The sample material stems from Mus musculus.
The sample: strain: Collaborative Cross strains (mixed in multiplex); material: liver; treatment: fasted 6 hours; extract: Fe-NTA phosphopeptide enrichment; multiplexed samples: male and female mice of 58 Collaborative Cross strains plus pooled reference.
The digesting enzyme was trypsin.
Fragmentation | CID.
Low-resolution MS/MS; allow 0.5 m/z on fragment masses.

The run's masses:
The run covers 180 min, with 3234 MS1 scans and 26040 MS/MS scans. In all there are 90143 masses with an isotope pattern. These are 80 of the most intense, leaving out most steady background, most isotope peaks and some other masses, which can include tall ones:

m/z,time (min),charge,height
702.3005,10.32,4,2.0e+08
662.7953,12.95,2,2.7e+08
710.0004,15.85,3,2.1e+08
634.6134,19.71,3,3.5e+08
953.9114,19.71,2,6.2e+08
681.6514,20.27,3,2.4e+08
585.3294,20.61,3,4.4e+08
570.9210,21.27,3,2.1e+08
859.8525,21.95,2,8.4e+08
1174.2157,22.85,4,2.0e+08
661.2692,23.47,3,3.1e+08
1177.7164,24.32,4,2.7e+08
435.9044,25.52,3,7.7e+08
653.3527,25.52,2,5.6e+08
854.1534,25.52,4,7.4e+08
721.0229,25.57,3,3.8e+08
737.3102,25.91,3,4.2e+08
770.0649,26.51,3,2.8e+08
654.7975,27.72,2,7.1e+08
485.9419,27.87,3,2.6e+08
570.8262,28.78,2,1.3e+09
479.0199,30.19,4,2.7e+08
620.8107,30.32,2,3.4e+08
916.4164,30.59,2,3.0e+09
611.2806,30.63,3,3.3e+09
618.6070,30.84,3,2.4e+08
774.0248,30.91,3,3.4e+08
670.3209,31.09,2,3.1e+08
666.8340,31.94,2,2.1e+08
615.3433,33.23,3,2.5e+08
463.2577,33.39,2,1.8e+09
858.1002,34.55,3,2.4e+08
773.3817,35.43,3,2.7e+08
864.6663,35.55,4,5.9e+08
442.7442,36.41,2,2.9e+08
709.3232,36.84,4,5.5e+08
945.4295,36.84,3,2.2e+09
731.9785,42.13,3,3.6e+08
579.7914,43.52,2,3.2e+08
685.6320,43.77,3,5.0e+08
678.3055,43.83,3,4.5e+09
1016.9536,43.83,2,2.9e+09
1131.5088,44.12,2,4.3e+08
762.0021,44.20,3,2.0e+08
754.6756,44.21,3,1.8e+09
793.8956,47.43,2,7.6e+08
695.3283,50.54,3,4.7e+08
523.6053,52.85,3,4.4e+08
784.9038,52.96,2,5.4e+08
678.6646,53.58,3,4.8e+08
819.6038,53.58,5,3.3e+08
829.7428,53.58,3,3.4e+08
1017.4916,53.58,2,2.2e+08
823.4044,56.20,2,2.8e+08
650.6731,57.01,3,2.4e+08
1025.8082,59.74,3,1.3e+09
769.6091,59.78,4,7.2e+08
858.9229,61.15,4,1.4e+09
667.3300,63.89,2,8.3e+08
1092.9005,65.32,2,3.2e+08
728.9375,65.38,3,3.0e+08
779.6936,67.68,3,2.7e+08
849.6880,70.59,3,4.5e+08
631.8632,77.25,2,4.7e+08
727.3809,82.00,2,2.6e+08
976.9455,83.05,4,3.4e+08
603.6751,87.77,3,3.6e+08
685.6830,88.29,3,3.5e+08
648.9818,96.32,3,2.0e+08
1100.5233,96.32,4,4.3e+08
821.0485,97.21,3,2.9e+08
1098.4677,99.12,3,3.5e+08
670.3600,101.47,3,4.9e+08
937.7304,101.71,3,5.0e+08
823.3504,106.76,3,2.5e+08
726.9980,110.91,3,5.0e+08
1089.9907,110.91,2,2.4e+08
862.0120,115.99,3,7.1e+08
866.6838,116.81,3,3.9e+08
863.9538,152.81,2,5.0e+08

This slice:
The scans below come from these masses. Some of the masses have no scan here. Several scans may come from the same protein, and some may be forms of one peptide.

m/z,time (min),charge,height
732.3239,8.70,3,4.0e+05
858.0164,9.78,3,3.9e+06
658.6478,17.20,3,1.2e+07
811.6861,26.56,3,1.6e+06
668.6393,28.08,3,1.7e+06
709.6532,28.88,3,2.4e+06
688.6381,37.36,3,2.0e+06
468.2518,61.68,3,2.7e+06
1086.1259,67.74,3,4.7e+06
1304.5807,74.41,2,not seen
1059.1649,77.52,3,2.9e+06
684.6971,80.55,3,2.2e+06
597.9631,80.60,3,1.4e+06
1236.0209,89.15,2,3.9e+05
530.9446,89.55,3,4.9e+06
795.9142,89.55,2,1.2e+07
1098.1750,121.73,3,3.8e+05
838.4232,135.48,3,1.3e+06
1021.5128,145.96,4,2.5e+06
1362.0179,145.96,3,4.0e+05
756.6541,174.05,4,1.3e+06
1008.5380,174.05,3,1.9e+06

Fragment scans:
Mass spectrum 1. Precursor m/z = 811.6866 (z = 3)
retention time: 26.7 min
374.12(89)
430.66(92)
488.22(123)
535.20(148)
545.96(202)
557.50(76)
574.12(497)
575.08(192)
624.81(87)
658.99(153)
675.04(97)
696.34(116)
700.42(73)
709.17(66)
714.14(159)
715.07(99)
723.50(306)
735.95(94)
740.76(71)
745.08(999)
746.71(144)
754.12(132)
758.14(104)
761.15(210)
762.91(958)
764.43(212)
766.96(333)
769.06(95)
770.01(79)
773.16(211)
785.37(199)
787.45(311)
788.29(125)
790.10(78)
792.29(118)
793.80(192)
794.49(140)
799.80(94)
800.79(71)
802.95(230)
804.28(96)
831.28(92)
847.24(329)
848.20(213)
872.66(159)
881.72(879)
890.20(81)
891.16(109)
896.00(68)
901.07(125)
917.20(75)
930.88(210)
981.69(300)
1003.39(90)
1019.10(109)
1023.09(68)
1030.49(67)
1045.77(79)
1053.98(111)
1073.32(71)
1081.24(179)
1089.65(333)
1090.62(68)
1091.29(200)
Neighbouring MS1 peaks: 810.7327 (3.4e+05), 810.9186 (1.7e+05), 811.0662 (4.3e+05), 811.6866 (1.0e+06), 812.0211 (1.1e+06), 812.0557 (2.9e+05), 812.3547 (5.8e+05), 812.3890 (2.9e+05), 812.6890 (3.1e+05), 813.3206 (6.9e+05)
Suggested sequence: [+229.1629]-TGFPEEES[+79.9663]REDGTDAEQAR 98%
Ions assigned:
745.08 → b11-H3PO4++
881.72 → b14-H3PO4++
574.12 → y5
847.24 → y8
723.50 → y13-H3PO4++
981.69 → b16-H3PO4++
848.20 → y8 iso1
773.16 → y7-NH3 or b12-H3PO4++
761.15 → b5
545.96 → y10++
1091.29 → y10
793.80 → b11++
575.08 → y5 iso1
872.66 → b13++
535.20 → b3
901.07 → y15++ or y16-H3PO4++
374.12 → y3
890.20 → b6
1045.77 → b17-H3PO4++
790.10 → y7
917.20 → b15-H3PO4++
1073.32 → y10-H2O
1023.09 → y17++
1030.49 → b16++

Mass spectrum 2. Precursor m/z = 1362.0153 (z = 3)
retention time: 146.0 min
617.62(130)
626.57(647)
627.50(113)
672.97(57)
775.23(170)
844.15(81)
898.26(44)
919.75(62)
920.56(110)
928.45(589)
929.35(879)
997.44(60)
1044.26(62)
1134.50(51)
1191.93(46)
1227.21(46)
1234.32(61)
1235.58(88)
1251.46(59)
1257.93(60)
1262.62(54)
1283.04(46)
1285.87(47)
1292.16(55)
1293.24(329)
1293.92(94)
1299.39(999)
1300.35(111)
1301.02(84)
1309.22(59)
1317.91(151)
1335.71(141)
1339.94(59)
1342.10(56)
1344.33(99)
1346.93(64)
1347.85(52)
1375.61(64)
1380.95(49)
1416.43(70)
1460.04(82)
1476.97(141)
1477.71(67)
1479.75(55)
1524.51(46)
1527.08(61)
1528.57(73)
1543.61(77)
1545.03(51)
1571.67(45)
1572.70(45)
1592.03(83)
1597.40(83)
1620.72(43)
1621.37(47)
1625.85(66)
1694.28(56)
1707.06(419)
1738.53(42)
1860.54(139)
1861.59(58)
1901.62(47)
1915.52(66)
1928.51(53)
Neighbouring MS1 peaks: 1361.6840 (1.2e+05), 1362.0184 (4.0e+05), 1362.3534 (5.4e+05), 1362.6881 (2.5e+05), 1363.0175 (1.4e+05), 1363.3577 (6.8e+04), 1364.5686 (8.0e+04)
Suggested sequence: [+229.1629]-GLLSQN[+0.9840]GSFGPS[+79.9663]PVSGGEC[+57.0215]SPPLPAEPPGRPLSATLSR 30%; or [+229.1629]-GLLSQNGSFGPSPVSGGEC[+57.0215]S[+79.9663]PPLPAEPPGRPLSATLSR via the M+1 peak 25%; or [+229.1629]-GLLSQNGSFGPS[+79.9663]PVSGGEC[+57.0215]SPPLPAEPPGRPLSATLSR via the M+1 peak 15%; or [+229.1629]-GLLSQNGSFGPSPVS[+79.9663]GGEC[+57.0215]SPPLPAEPPGRPLSATLSR via the M+1 peak 5%; or another sequence or form 25%
Ions assigned, assuming the first:
626.57 → y12++
928.45 → y18++
775.23 → y15++
1134.50 → b9
1380.95 → y13
1571.67 → b30-H3PO4++

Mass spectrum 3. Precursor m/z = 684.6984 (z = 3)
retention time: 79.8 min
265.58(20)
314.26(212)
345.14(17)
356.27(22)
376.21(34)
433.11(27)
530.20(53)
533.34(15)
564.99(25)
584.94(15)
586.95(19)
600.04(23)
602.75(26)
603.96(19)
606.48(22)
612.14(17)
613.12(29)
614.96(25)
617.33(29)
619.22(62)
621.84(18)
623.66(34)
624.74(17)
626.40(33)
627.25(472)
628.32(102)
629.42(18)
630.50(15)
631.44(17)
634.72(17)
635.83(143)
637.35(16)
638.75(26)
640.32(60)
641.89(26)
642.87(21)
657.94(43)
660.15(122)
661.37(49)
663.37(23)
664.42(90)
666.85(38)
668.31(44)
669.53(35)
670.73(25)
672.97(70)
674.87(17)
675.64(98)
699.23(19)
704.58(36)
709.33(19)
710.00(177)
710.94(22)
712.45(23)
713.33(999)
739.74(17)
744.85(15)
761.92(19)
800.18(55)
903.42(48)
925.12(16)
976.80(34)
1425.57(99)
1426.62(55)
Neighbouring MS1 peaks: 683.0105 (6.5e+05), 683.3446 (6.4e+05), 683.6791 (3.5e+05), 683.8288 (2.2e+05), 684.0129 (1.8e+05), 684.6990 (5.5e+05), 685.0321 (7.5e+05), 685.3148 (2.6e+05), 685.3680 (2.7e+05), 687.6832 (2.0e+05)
Suggested sequence: [+229.1629]-SISLSQS[+79.9663]AENVPPGK[+229.1629] 60%; or [+229.1629]-SISLS[+79.9663]QSAENVPPGK[+229.1629] 20%; or [+229.1629]-SIS[+79.9663]LSQSAENVPPGK[+229.1629] 5%
The doubt is over which residue is modified.
Ions assigned, assuming the first:
713.33 → b11++
627.25 → y4
314.26 → y4++
660.15 → y10-NH3++
628.32 → y4 iso1
1425.57 → b11
664.42 → b11-H3PO4++
619.22 → y10-H3PO4++
1426.62 → b11 iso1
530.20 → y3
668.31 → y10++
376.21 → y1
433.11 → y2
614.96 → b10-H3PO4++

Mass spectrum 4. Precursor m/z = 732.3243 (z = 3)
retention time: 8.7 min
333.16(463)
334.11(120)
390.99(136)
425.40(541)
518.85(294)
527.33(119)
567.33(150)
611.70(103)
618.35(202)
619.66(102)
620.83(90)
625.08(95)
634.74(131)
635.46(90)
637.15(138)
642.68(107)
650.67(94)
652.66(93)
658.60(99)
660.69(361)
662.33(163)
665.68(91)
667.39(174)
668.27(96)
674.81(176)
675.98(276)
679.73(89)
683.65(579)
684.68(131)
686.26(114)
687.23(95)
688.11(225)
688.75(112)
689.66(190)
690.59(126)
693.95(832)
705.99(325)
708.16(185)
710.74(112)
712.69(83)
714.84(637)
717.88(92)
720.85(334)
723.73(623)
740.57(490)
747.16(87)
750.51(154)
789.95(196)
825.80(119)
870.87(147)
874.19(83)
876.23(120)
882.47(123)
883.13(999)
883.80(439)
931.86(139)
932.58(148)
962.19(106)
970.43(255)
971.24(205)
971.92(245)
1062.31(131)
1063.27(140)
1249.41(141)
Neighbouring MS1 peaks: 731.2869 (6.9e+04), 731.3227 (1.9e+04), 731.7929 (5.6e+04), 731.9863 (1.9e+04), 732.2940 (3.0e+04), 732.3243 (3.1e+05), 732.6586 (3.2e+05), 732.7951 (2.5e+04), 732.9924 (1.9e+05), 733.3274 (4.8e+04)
Suggested sequence: [+229.1629]-QHRES[+79.9663]GEGEEEVADSAR 99%
Ions assigned:
883.13 → b14-H3PO4++
723.73 → y14-H3PO4++
425.40 → b5-H3PO4++
740.57 → b11-H3PO4++
333.16 → y3
660.69 → b9++
675.98 → b10-H3PO4++
618.35 → y6
708.16 → y13++
567.33 → b7++
931.86 → b14++
390.99 → b4++
1062.31 → y10
876.23 → y8
962.19 → b16-H3PO4++
625.08 → y12++
747.16 → y7

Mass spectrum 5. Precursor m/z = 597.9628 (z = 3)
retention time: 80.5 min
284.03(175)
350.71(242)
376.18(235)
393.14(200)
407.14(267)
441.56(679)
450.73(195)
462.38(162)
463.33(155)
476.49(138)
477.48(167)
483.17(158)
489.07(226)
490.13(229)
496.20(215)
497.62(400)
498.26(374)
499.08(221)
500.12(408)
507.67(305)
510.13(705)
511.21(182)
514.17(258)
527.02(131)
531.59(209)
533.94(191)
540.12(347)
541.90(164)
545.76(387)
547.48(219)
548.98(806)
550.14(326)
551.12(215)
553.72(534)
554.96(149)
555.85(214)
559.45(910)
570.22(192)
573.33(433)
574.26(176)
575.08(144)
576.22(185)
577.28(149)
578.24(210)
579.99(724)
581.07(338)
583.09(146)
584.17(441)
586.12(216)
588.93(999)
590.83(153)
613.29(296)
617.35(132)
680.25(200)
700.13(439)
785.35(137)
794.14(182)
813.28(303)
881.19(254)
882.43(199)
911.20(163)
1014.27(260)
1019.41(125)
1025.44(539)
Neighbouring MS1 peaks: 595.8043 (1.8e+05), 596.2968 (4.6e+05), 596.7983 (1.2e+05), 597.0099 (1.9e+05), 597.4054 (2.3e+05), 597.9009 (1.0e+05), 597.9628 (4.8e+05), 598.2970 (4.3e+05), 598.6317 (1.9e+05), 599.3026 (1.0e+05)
Suggested sequence: [+229.1629]-S[+79.9663]QSWLSNIGPTHR 50%; or [+229.1629]-SQS[+79.9663]WLSNIGPTHR 45%
The doubt is over which residue is modified.
Ions assigned, assuming the first:
510.13 → y4
441.56 → y8++
584.17 → a3
500.12 → b6++
497.62 → y9++
507.67 → b7-H3PO4++
613.29 → b8++
680.25 → y6
450.73 → b6-H3PO4++
511.21 → y4 iso1
590.83 → y10++

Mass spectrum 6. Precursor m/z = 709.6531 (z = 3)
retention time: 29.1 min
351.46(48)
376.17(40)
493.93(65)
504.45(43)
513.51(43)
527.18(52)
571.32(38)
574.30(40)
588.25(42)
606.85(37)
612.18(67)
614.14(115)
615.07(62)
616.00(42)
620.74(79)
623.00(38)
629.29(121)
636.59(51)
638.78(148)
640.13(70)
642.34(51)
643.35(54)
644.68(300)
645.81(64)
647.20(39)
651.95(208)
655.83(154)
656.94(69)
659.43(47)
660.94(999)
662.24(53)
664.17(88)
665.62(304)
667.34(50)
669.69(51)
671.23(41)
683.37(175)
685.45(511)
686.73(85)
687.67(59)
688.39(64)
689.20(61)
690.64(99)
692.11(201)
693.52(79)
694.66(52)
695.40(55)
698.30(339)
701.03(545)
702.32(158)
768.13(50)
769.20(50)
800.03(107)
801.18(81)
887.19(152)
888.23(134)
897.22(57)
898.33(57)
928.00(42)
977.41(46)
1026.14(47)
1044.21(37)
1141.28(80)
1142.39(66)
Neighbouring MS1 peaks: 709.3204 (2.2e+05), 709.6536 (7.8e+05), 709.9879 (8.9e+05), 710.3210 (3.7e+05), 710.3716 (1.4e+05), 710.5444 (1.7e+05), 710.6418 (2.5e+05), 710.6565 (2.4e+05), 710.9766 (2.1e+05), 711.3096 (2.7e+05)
Suggested sequence: [+229.1629]-S[+79.9663]IEEEEDVSVSSSHQR 95%
Ions assigned:
701.03 → y6
887.19 → y8
614.14 → y5
664.17 → b9++
1141.28 → b7
897.22 → b5
527.18 → y4
768.13 → b4
1026.14 → b6

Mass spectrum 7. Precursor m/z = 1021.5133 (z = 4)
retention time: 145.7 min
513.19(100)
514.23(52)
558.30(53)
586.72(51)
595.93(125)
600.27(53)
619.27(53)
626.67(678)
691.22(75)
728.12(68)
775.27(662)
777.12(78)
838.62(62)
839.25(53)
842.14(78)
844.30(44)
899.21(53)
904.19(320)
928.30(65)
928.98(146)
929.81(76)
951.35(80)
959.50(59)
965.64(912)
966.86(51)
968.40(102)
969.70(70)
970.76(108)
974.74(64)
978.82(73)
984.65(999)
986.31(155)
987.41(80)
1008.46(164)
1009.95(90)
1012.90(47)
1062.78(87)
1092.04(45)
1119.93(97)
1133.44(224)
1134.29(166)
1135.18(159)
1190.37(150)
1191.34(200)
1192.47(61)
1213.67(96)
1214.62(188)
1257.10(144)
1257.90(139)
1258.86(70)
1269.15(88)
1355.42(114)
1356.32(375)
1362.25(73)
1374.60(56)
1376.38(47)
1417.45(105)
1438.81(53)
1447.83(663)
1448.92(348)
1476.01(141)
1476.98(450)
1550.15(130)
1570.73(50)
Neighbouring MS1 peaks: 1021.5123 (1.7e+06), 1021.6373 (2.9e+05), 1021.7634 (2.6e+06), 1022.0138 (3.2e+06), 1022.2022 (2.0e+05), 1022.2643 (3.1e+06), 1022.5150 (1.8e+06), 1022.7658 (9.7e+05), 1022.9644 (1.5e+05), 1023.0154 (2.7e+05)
Suggested sequence: [+229.1629]-GLLSQNGSFGPSPVSGGEC[+57.0215]S[+79.9663]PPLPAEPPGRPLSATLSR 98%
Ions assigned:
626.67 → y12++
1133.44 → b9
1134.29 → b9 iso1
986.31 → b8
1190.37 → b10
1257.10 → y24++
1476.01 → y29++
595.93 → b10++
1355.42 → y26++
968.40 → b8-H2O
513.19 → b3
1213.67 → y23++
987.41 → b8 iso1
842.14 → b6
928.30 → y18++
1374.60 → b12
600.27 → b4
899.21 → b7
1570.73 → b14
1092.04 → y20++
844.30 → y8

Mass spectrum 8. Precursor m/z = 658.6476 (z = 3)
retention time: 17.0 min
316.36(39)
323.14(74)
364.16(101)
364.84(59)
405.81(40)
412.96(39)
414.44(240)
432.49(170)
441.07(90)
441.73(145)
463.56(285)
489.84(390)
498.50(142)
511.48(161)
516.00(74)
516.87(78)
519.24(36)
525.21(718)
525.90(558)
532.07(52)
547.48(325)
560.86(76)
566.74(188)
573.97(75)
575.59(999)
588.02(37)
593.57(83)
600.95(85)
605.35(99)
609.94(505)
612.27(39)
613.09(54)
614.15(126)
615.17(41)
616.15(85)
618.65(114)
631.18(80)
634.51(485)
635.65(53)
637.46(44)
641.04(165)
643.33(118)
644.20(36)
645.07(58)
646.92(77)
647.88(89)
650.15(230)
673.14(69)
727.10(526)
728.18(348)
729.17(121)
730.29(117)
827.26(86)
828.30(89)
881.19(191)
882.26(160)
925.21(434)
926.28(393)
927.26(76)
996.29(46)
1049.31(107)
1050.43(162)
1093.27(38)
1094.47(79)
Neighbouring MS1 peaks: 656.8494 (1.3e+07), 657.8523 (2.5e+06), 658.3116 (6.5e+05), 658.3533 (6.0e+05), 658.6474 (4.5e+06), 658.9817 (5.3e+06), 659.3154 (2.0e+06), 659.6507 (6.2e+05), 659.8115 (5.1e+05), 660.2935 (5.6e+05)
Suggested sequence: [+229.1629]-HSASDPGPAPVVNSSS[+79.9663]R 40%; or [+229.1629]-HSASDPGPAPVVNS[+79.9663]SSR 30%; or [+229.1629]-HSASDPGPAPVVNSS[+79.9663]SR 30%
The doubt is over which residue is modified.
Ions assigned, assuming the first:
575.59 → y11++
525.21 → b3 or b9++
727.10 → b5
925.21 → y8
489.84 → b8++
547.48 → y10++
463.56 → y8++
414.44 → y7++ or y8-H3PO4++
881.19 → b7
566.74 → y11-H2O++
498.50 → y9++ or y10-H3PO4++
614.15 → b11-H2O++
1049.31 → b9
364.16 → b5++
441.07 → b7++
828.30 → y7
827.26 → y8-H3PO4
631.18 → y6-H3PO4
516.00 → y4
613.09 → y5-NH3
532.07 → y5-H3PO4
996.29 → y9
612.27 → b4
1093.27 → y10

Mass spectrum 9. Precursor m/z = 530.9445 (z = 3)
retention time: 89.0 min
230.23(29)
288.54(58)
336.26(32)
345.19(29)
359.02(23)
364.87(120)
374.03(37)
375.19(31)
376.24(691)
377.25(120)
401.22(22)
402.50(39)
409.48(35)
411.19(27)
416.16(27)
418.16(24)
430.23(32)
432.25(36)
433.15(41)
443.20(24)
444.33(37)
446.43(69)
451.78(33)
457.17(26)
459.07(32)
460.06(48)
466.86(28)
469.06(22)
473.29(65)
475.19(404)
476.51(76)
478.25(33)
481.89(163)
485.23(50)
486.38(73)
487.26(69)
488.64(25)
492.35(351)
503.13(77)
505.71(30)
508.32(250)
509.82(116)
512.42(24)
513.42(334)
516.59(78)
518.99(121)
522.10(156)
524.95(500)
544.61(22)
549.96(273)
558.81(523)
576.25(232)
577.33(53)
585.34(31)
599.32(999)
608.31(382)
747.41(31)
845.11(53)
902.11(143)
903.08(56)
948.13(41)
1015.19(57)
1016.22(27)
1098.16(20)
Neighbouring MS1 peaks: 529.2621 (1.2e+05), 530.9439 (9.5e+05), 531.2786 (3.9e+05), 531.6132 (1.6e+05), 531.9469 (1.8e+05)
Suggested sequence: [+229.1629]-DGS[+79.9663]FEGLTVK[+229.1629] 99%
Ions assigned:
599.32 → b9-H2O++
376.24 → y1
558.81 → b8++
524.95 → prec-H2O+++
475.19 → y2
608.31 → b9++
549.96 → b8-H2O++
508.32 → b7++
576.25 → y3
902.11 → b6
377.25 → y1 iso1
364.87 → y5-H2O++
509.82 → b8-H3PO4++
1015.19 → b7
903.08 → b6 iso1
577.33 → y3 iso1
845.11 → b5
459.07 → b7-H3PO4++
1016.22 → b7 iso1
457.17 → y2-H2O

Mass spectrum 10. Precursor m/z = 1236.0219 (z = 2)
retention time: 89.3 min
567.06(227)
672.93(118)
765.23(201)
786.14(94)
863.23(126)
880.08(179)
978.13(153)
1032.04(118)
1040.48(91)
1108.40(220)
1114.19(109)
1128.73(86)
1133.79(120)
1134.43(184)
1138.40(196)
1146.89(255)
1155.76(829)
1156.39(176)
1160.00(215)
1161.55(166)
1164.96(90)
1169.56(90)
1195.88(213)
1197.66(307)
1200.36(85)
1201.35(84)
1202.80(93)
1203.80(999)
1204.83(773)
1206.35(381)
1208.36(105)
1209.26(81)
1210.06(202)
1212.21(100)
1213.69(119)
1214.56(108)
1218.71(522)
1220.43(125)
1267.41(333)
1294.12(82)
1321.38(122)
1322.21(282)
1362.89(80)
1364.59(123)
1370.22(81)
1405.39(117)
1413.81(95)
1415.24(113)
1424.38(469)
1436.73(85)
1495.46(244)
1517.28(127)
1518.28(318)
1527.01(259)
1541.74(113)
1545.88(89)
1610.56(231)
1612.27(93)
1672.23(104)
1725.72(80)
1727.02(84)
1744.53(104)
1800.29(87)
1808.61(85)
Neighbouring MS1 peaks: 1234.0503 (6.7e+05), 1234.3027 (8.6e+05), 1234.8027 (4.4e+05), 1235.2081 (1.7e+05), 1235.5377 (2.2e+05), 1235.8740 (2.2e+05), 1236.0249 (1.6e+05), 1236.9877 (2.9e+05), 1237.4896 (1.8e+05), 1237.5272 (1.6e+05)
Suggested sequence: no confident match

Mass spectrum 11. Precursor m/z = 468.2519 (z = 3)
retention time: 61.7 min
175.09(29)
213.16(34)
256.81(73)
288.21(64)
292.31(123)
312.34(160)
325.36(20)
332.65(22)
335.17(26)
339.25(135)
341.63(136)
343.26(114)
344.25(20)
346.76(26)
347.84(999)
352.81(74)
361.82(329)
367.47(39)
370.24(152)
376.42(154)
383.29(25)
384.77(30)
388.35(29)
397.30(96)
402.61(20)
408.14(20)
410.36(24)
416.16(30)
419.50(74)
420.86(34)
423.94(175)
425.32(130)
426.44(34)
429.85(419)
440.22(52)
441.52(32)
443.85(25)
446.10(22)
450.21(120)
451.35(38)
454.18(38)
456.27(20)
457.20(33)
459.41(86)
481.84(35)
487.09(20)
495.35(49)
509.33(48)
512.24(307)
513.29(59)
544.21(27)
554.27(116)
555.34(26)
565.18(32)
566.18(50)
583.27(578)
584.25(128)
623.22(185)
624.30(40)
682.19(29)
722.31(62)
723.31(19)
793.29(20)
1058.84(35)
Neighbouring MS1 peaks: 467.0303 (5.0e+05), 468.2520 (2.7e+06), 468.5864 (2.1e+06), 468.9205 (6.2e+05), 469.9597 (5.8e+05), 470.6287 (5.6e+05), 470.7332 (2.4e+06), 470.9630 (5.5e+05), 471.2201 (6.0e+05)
Suggested sequence: [+229.1629]-LPNS[+79.9663]VASHIR 99%
Ions assigned:
583.27 → y5
361.82 → b5-H3PO4++
512.24 → y4
623.22 → b4-H3PO4
312.34 → b4-H3PO4++
376.42 → y7-H3PO4++
341.63 → y6++
425.32 → y3 or y7++
584.25 → y5 iso1
292.31 → y5++
554.27 → b3
343.26 → b1
397.30 → b6-H3PO4++
288.21 → y2
513.29 → y4 iso1
440.22 → b2
509.33 → b8-H3PO4++
624.30 → b4-H3PO4 iso1
481.84 → y9-H3PO4++
213.16 → y3++
175.09 → y1
555.34 → b3 iso1

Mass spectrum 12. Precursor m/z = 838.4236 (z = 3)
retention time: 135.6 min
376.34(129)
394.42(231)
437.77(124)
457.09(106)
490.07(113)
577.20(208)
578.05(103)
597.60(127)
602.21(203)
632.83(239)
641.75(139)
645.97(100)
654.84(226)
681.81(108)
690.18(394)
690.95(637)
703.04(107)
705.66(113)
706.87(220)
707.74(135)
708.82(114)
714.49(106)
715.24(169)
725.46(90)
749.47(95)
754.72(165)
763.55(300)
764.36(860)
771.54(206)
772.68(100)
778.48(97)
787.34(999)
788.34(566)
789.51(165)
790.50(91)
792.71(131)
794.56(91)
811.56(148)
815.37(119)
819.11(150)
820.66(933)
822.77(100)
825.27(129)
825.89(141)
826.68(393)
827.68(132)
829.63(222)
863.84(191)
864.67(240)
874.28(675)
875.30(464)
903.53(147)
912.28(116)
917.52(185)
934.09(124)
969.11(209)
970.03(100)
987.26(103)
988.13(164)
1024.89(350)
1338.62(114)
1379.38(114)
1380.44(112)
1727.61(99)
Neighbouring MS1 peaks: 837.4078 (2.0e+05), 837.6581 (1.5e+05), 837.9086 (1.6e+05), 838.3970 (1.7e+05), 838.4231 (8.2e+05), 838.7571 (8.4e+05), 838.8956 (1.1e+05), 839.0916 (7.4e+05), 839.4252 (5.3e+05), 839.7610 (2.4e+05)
Suggested sequence: [+229.1629]-ASS[+79.9663]PGPQMQDAFLSPLSNK[+229.1629] 80%; or [+229.1629]-AS[+79.9663]SPGPQMQDAFLSPLSNK[+229.1629] 20%
The doubt is over which residue is modified.
Ions assigned, assuming the first:
787.34 → y5
820.66 → b13++
874.28 → y6
788.34 → y5 iso1
875.30 → y6 iso1
690.18 → y4 or b11++
763.55 → b12++
654.84 → b10++
969.11 → b16++
577.20 → y3
771.54 → b13-H3PO4++
863.84 → b14++
754.72 → b12-H2O++
376.34 → y1
597.60 → b9++
934.09 → b7
437.77 → y6++
912.28 → b15++
1379.38 → b11
490.07 → y2
1380.44 → b11 iso1
457.09 → b3-H3PO4
987.26 → y7
578.05 → y3 iso1

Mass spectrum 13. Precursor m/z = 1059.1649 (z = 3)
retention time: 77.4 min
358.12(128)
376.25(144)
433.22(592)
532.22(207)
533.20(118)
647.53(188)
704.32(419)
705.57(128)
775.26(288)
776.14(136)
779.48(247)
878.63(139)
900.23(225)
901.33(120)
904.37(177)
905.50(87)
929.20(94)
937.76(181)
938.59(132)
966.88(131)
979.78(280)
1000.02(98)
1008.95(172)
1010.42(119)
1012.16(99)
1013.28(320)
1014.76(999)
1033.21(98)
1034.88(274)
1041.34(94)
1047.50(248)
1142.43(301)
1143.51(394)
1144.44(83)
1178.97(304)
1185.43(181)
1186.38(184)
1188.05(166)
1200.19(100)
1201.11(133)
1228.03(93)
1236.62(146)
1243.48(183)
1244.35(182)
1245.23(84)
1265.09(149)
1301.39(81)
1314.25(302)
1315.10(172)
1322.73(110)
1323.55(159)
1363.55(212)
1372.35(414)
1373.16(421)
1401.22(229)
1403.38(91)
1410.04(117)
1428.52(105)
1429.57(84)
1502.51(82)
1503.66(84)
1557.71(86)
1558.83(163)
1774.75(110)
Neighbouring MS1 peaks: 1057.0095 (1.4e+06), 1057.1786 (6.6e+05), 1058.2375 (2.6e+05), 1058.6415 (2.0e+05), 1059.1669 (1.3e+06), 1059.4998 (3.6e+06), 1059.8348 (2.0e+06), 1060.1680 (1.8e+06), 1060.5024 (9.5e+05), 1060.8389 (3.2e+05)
Suggested sequence: [+229.1629]-QPANM[+15.9949]ILETGQES[+79.9663]ETTSEEAGDVGK[+229.1629] 40%; or [+229.1629]-QPANM[+15.9949]ILETGQESETTS[+79.9663]EEAGDVGK[+229.1629] 40%; or [+229.1629]-QPANM[+15.9949]ILETGQESETT[+79.9663]SEEAGDVGK[+229.1629] 10%; or [+229.1629]-QPANM[+15.9949]ILETGQESET[+79.9663]TSEEAGDVGK[+229.1629] 10%
The doubt is over which residue is modified.
Ions assigned, assuming the first:
433.22 → y2
704.32 → y5
1372.35 → b23++
1013.28 → b7
1142.43 → b8
775.26 → y6
979.78 → b16-H3PO4++
779.48 → b12++
900.23 → b6
532.22 → y3
1243.48 → b9
904.37 → y7
1265.09 → b21++
1236.62 → b20++
376.25 → y1
878.63 → b14-H3PO4++
776.14 → y6 iso1
1201.11 → b19++
966.88 → y16++
358.12 → b1 or y1-H2O
901.33 → b6 iso1
1410.04 → y24++
1428.52 → b11
1033.21 → y8 or y18-H3PO4++
929.20 → b15-H3PO4++ or y15-H2O++
905.50 → y7 iso1
1557.71 → b12
1429.57 → b11 iso1

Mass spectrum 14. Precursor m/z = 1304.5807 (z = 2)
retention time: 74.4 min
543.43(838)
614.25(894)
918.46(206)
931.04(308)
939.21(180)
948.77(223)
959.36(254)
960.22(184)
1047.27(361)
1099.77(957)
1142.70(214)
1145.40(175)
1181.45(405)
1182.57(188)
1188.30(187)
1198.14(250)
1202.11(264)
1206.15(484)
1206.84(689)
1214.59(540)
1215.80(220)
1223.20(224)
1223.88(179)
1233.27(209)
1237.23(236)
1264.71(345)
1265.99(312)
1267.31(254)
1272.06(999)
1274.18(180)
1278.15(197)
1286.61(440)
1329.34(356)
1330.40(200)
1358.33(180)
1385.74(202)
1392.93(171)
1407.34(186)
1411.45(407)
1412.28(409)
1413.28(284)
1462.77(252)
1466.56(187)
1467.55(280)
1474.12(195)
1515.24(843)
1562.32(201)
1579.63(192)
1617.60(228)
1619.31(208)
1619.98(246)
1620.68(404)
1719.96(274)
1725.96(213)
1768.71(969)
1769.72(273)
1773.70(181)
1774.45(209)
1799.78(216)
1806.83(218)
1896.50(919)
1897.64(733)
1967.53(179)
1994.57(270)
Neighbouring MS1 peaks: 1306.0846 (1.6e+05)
Suggested sequence: [+229.1629]-ALEAPPEEDDDVS[+79.9663]ANEELAER 90%
Ions assigned:
1896.50 → y17-H3PO4
614.25 → b4
543.43 → b3
1897.64 → y16
1214.59 → y11-H3PO4
1412.28 → b11 iso1
1411.45 → b11
1181.45 → b9
1329.34 → y12-H3PO4
931.04 → y8
1994.57 → y17
1799.78 → y16-H3PO4
1330.40 → y12-H3PO4 iso1
1579.63 → b13-H3PO4
1182.57 → b9 iso1

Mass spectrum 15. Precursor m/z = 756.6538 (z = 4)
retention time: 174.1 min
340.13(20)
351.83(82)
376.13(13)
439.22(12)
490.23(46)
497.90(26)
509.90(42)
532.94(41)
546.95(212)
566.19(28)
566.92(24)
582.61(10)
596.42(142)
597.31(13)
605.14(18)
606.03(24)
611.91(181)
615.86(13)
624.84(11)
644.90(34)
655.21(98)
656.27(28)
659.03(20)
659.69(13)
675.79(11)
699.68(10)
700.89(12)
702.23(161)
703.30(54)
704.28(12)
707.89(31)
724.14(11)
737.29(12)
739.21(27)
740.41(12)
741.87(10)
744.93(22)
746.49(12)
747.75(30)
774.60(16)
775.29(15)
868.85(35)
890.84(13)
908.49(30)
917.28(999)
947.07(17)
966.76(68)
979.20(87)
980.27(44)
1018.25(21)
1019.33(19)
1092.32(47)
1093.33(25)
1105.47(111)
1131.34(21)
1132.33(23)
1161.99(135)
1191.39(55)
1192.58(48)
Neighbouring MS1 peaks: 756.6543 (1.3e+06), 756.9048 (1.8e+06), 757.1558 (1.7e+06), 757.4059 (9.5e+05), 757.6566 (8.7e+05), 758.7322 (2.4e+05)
Suggested sequence: [+229.1629]-ENS[+79.9663]LPEIVPPPFHTVLELPDNK[+229.1629] 99%
Ions assigned:
917.28 → y14++
546.95 → y12+++ or b7++
611.91 → y14+++
702.23 → y4
596.42 → b8++
1161.99 → b18++
1105.47 → b17++
655.21 → b4-H3PO4
979.20 → b6
351.83 → y4++
1191.39 → b8
703.30 → y4 iso1
1092.32 → b7
490.23 → y2
980.27 → b6 iso1
868.85 → y13++
656.27 → b4-H3PO4 iso1
1093.33 → b7 iso1

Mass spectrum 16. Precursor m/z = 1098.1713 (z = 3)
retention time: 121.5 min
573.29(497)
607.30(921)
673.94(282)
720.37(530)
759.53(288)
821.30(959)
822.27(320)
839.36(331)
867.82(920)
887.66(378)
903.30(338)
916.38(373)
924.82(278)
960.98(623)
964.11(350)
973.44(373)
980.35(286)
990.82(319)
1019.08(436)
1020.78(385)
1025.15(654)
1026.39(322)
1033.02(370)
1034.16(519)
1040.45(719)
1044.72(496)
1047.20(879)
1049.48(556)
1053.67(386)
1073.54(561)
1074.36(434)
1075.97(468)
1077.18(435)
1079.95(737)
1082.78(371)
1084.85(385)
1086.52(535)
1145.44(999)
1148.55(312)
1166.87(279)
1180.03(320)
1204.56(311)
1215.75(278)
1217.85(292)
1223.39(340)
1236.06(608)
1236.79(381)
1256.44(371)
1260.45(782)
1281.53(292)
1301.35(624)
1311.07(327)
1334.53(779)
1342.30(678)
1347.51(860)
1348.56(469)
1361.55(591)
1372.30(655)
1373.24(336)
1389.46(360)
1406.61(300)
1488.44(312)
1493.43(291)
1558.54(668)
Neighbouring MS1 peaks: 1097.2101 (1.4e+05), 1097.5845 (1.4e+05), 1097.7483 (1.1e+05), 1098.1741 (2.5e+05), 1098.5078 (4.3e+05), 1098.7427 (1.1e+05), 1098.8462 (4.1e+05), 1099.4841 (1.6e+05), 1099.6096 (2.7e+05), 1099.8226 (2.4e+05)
Suggested sequence: [+229.1629]-EEDMLS[+79.9663]GTEADAGC[+57.0215]GLSDPNLTLSSGK[+229.1629] 85%; or [+229.1629]-EEDMLSGT[+79.9663]EADAGC[+57.0215]GLSDPNLTLSSGK[+229.1629] 15%
The doubt is over which residue is modified.
Ions assigned, assuming the first:
1145.44 → y9
821.30 → y6
607.30 → y4
867.82 → y15++ or b15-H3PO4++
1347.51 → y11
1260.45 → y10
1558.54 → b12
1372.30 → b10
1301.35 → b9
960.98 → y17++
720.37 → y5
1348.56 → y11 iso1
1236.79 → b21++
973.44 → b16++
1389.46 → b11-H3PO4
1223.39 → y22++
903.30 → y16++
1373.24 → b10 iso1
839.36 → y14++ or b14-H3PO4++
822.27 → y6 iso1
1180.03 → b20++
759.53 → y13++ or b13-H3PO4++
924.82 → b16-H3PO4++

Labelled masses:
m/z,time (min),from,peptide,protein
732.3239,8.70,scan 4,[+229.1629]-QHRES[+79.9663]GEGEEEVADSAR,Lrrc47
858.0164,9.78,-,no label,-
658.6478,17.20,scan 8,[+229.1629]-HSASDPGPAPVVNSSS[+79.9663]R (site uncertain),Mia3
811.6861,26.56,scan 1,[+229.1629]-TGFPEEES[+79.9663]REDGTDAEQAR,Mia3
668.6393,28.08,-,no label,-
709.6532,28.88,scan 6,[+229.1629]-S[+79.9663]IEEEEDVSVSSSHQR,Mia3
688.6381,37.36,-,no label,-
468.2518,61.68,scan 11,[+229.1629]-LPNS[+79.9663]VASHIR,Ttc7a
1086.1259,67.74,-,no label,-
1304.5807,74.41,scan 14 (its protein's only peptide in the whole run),[+229.1629]-ALEAPPEEDDDVS[+79.9663]ANEELAER,Zrsr2-ps1 (rests on one peptide)
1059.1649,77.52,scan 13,[+229.1629]-QPANM[+15.9949]ILETGQES[+79.9663]ETTSEEAGDVGK[+229.1629] (site uncertain),Mia3
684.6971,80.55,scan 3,[+229.1629]-SISLSQS[+79.9663]AENVPPGK[+229.1629] (site uncertain),Ric1
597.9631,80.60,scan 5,[+229.1629]-S[+79.9663]QSWLSNIGPTHR (site uncertain),Ric1
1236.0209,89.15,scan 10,no label,-
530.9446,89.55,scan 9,[+229.1629]-DGS[+79.9663]FEGLTVK[+229.1629],Ttc7a
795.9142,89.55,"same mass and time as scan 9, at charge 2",[+229.1629]-DGS[+79.9663]FEGLTVK[+229.1629],Ttc7a
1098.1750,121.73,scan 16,[+229.1629]-EEDMLS[+79.9663]GTEADAGC[+57.0215]GLSDPNLTLSSGK[+229.1629] (site uncertain),Lrrc47
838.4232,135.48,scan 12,[+229.1629]-ASS[+79.9663]PGPQMQDAFLSPLSNK[+229.1629] (site uncertain),Ric1
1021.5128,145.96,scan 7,[+229.1629]-GLLSQNGSFGPSPVSGGEC[+57.0215]S[+79.9663]PPLPAEPPGRPLSATLSR,Mia3
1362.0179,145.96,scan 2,[+229.1629]-GLLSQN[+0.9840]GSFGPS[+79.9663]PVSGGEC[+57.0215]SPPLPAEPPGRPLSATLSR (only a guess),"Mia3, if the peptide is right"
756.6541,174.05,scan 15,[+229.1629]-ENS[+79.9663]LPEIVPPPFHTVLELPDNK[+229.1629],Arhgap31
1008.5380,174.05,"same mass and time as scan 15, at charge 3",[+229.1629]-ENS[+79.9663]LPEIVPPPFHTVLELPDNK[+229.1629],Arhgap31

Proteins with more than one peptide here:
- Scans 1, 6, 7, 8 and 13: 5 peptides of Transport and Golgi organization protein 1 homolog (Mia3, Q8BI84). These scans cover residues 395-410, 652-670, 756-780, 1686-1723 and 1751-1767 of its 1930 residues. Scan 2 may belong here too.
- Scans 3, 5 and 12: 3 peptides of Guanine nucleotide exchange factor subunit RIC1 (Ric1, Q69ZJ7). These scans cover residues 1014-1028, 1169-1181 and 1186-1204 of its 1422 residues.
- Scans 4 and 16: 2 peptides of Leucine-rich repeat-containing protein 47 (Lrrc47, Q505F5). These scans cover residues 289-305 and 514-540 of its 581 residues.
- Scans 9 and 11: 2 peptides of Tetratricopeptide repeat protein 7A (Ttc7a, Q8BGB2). These scans cover residues 180-189 and 646-655 of its 858 residues.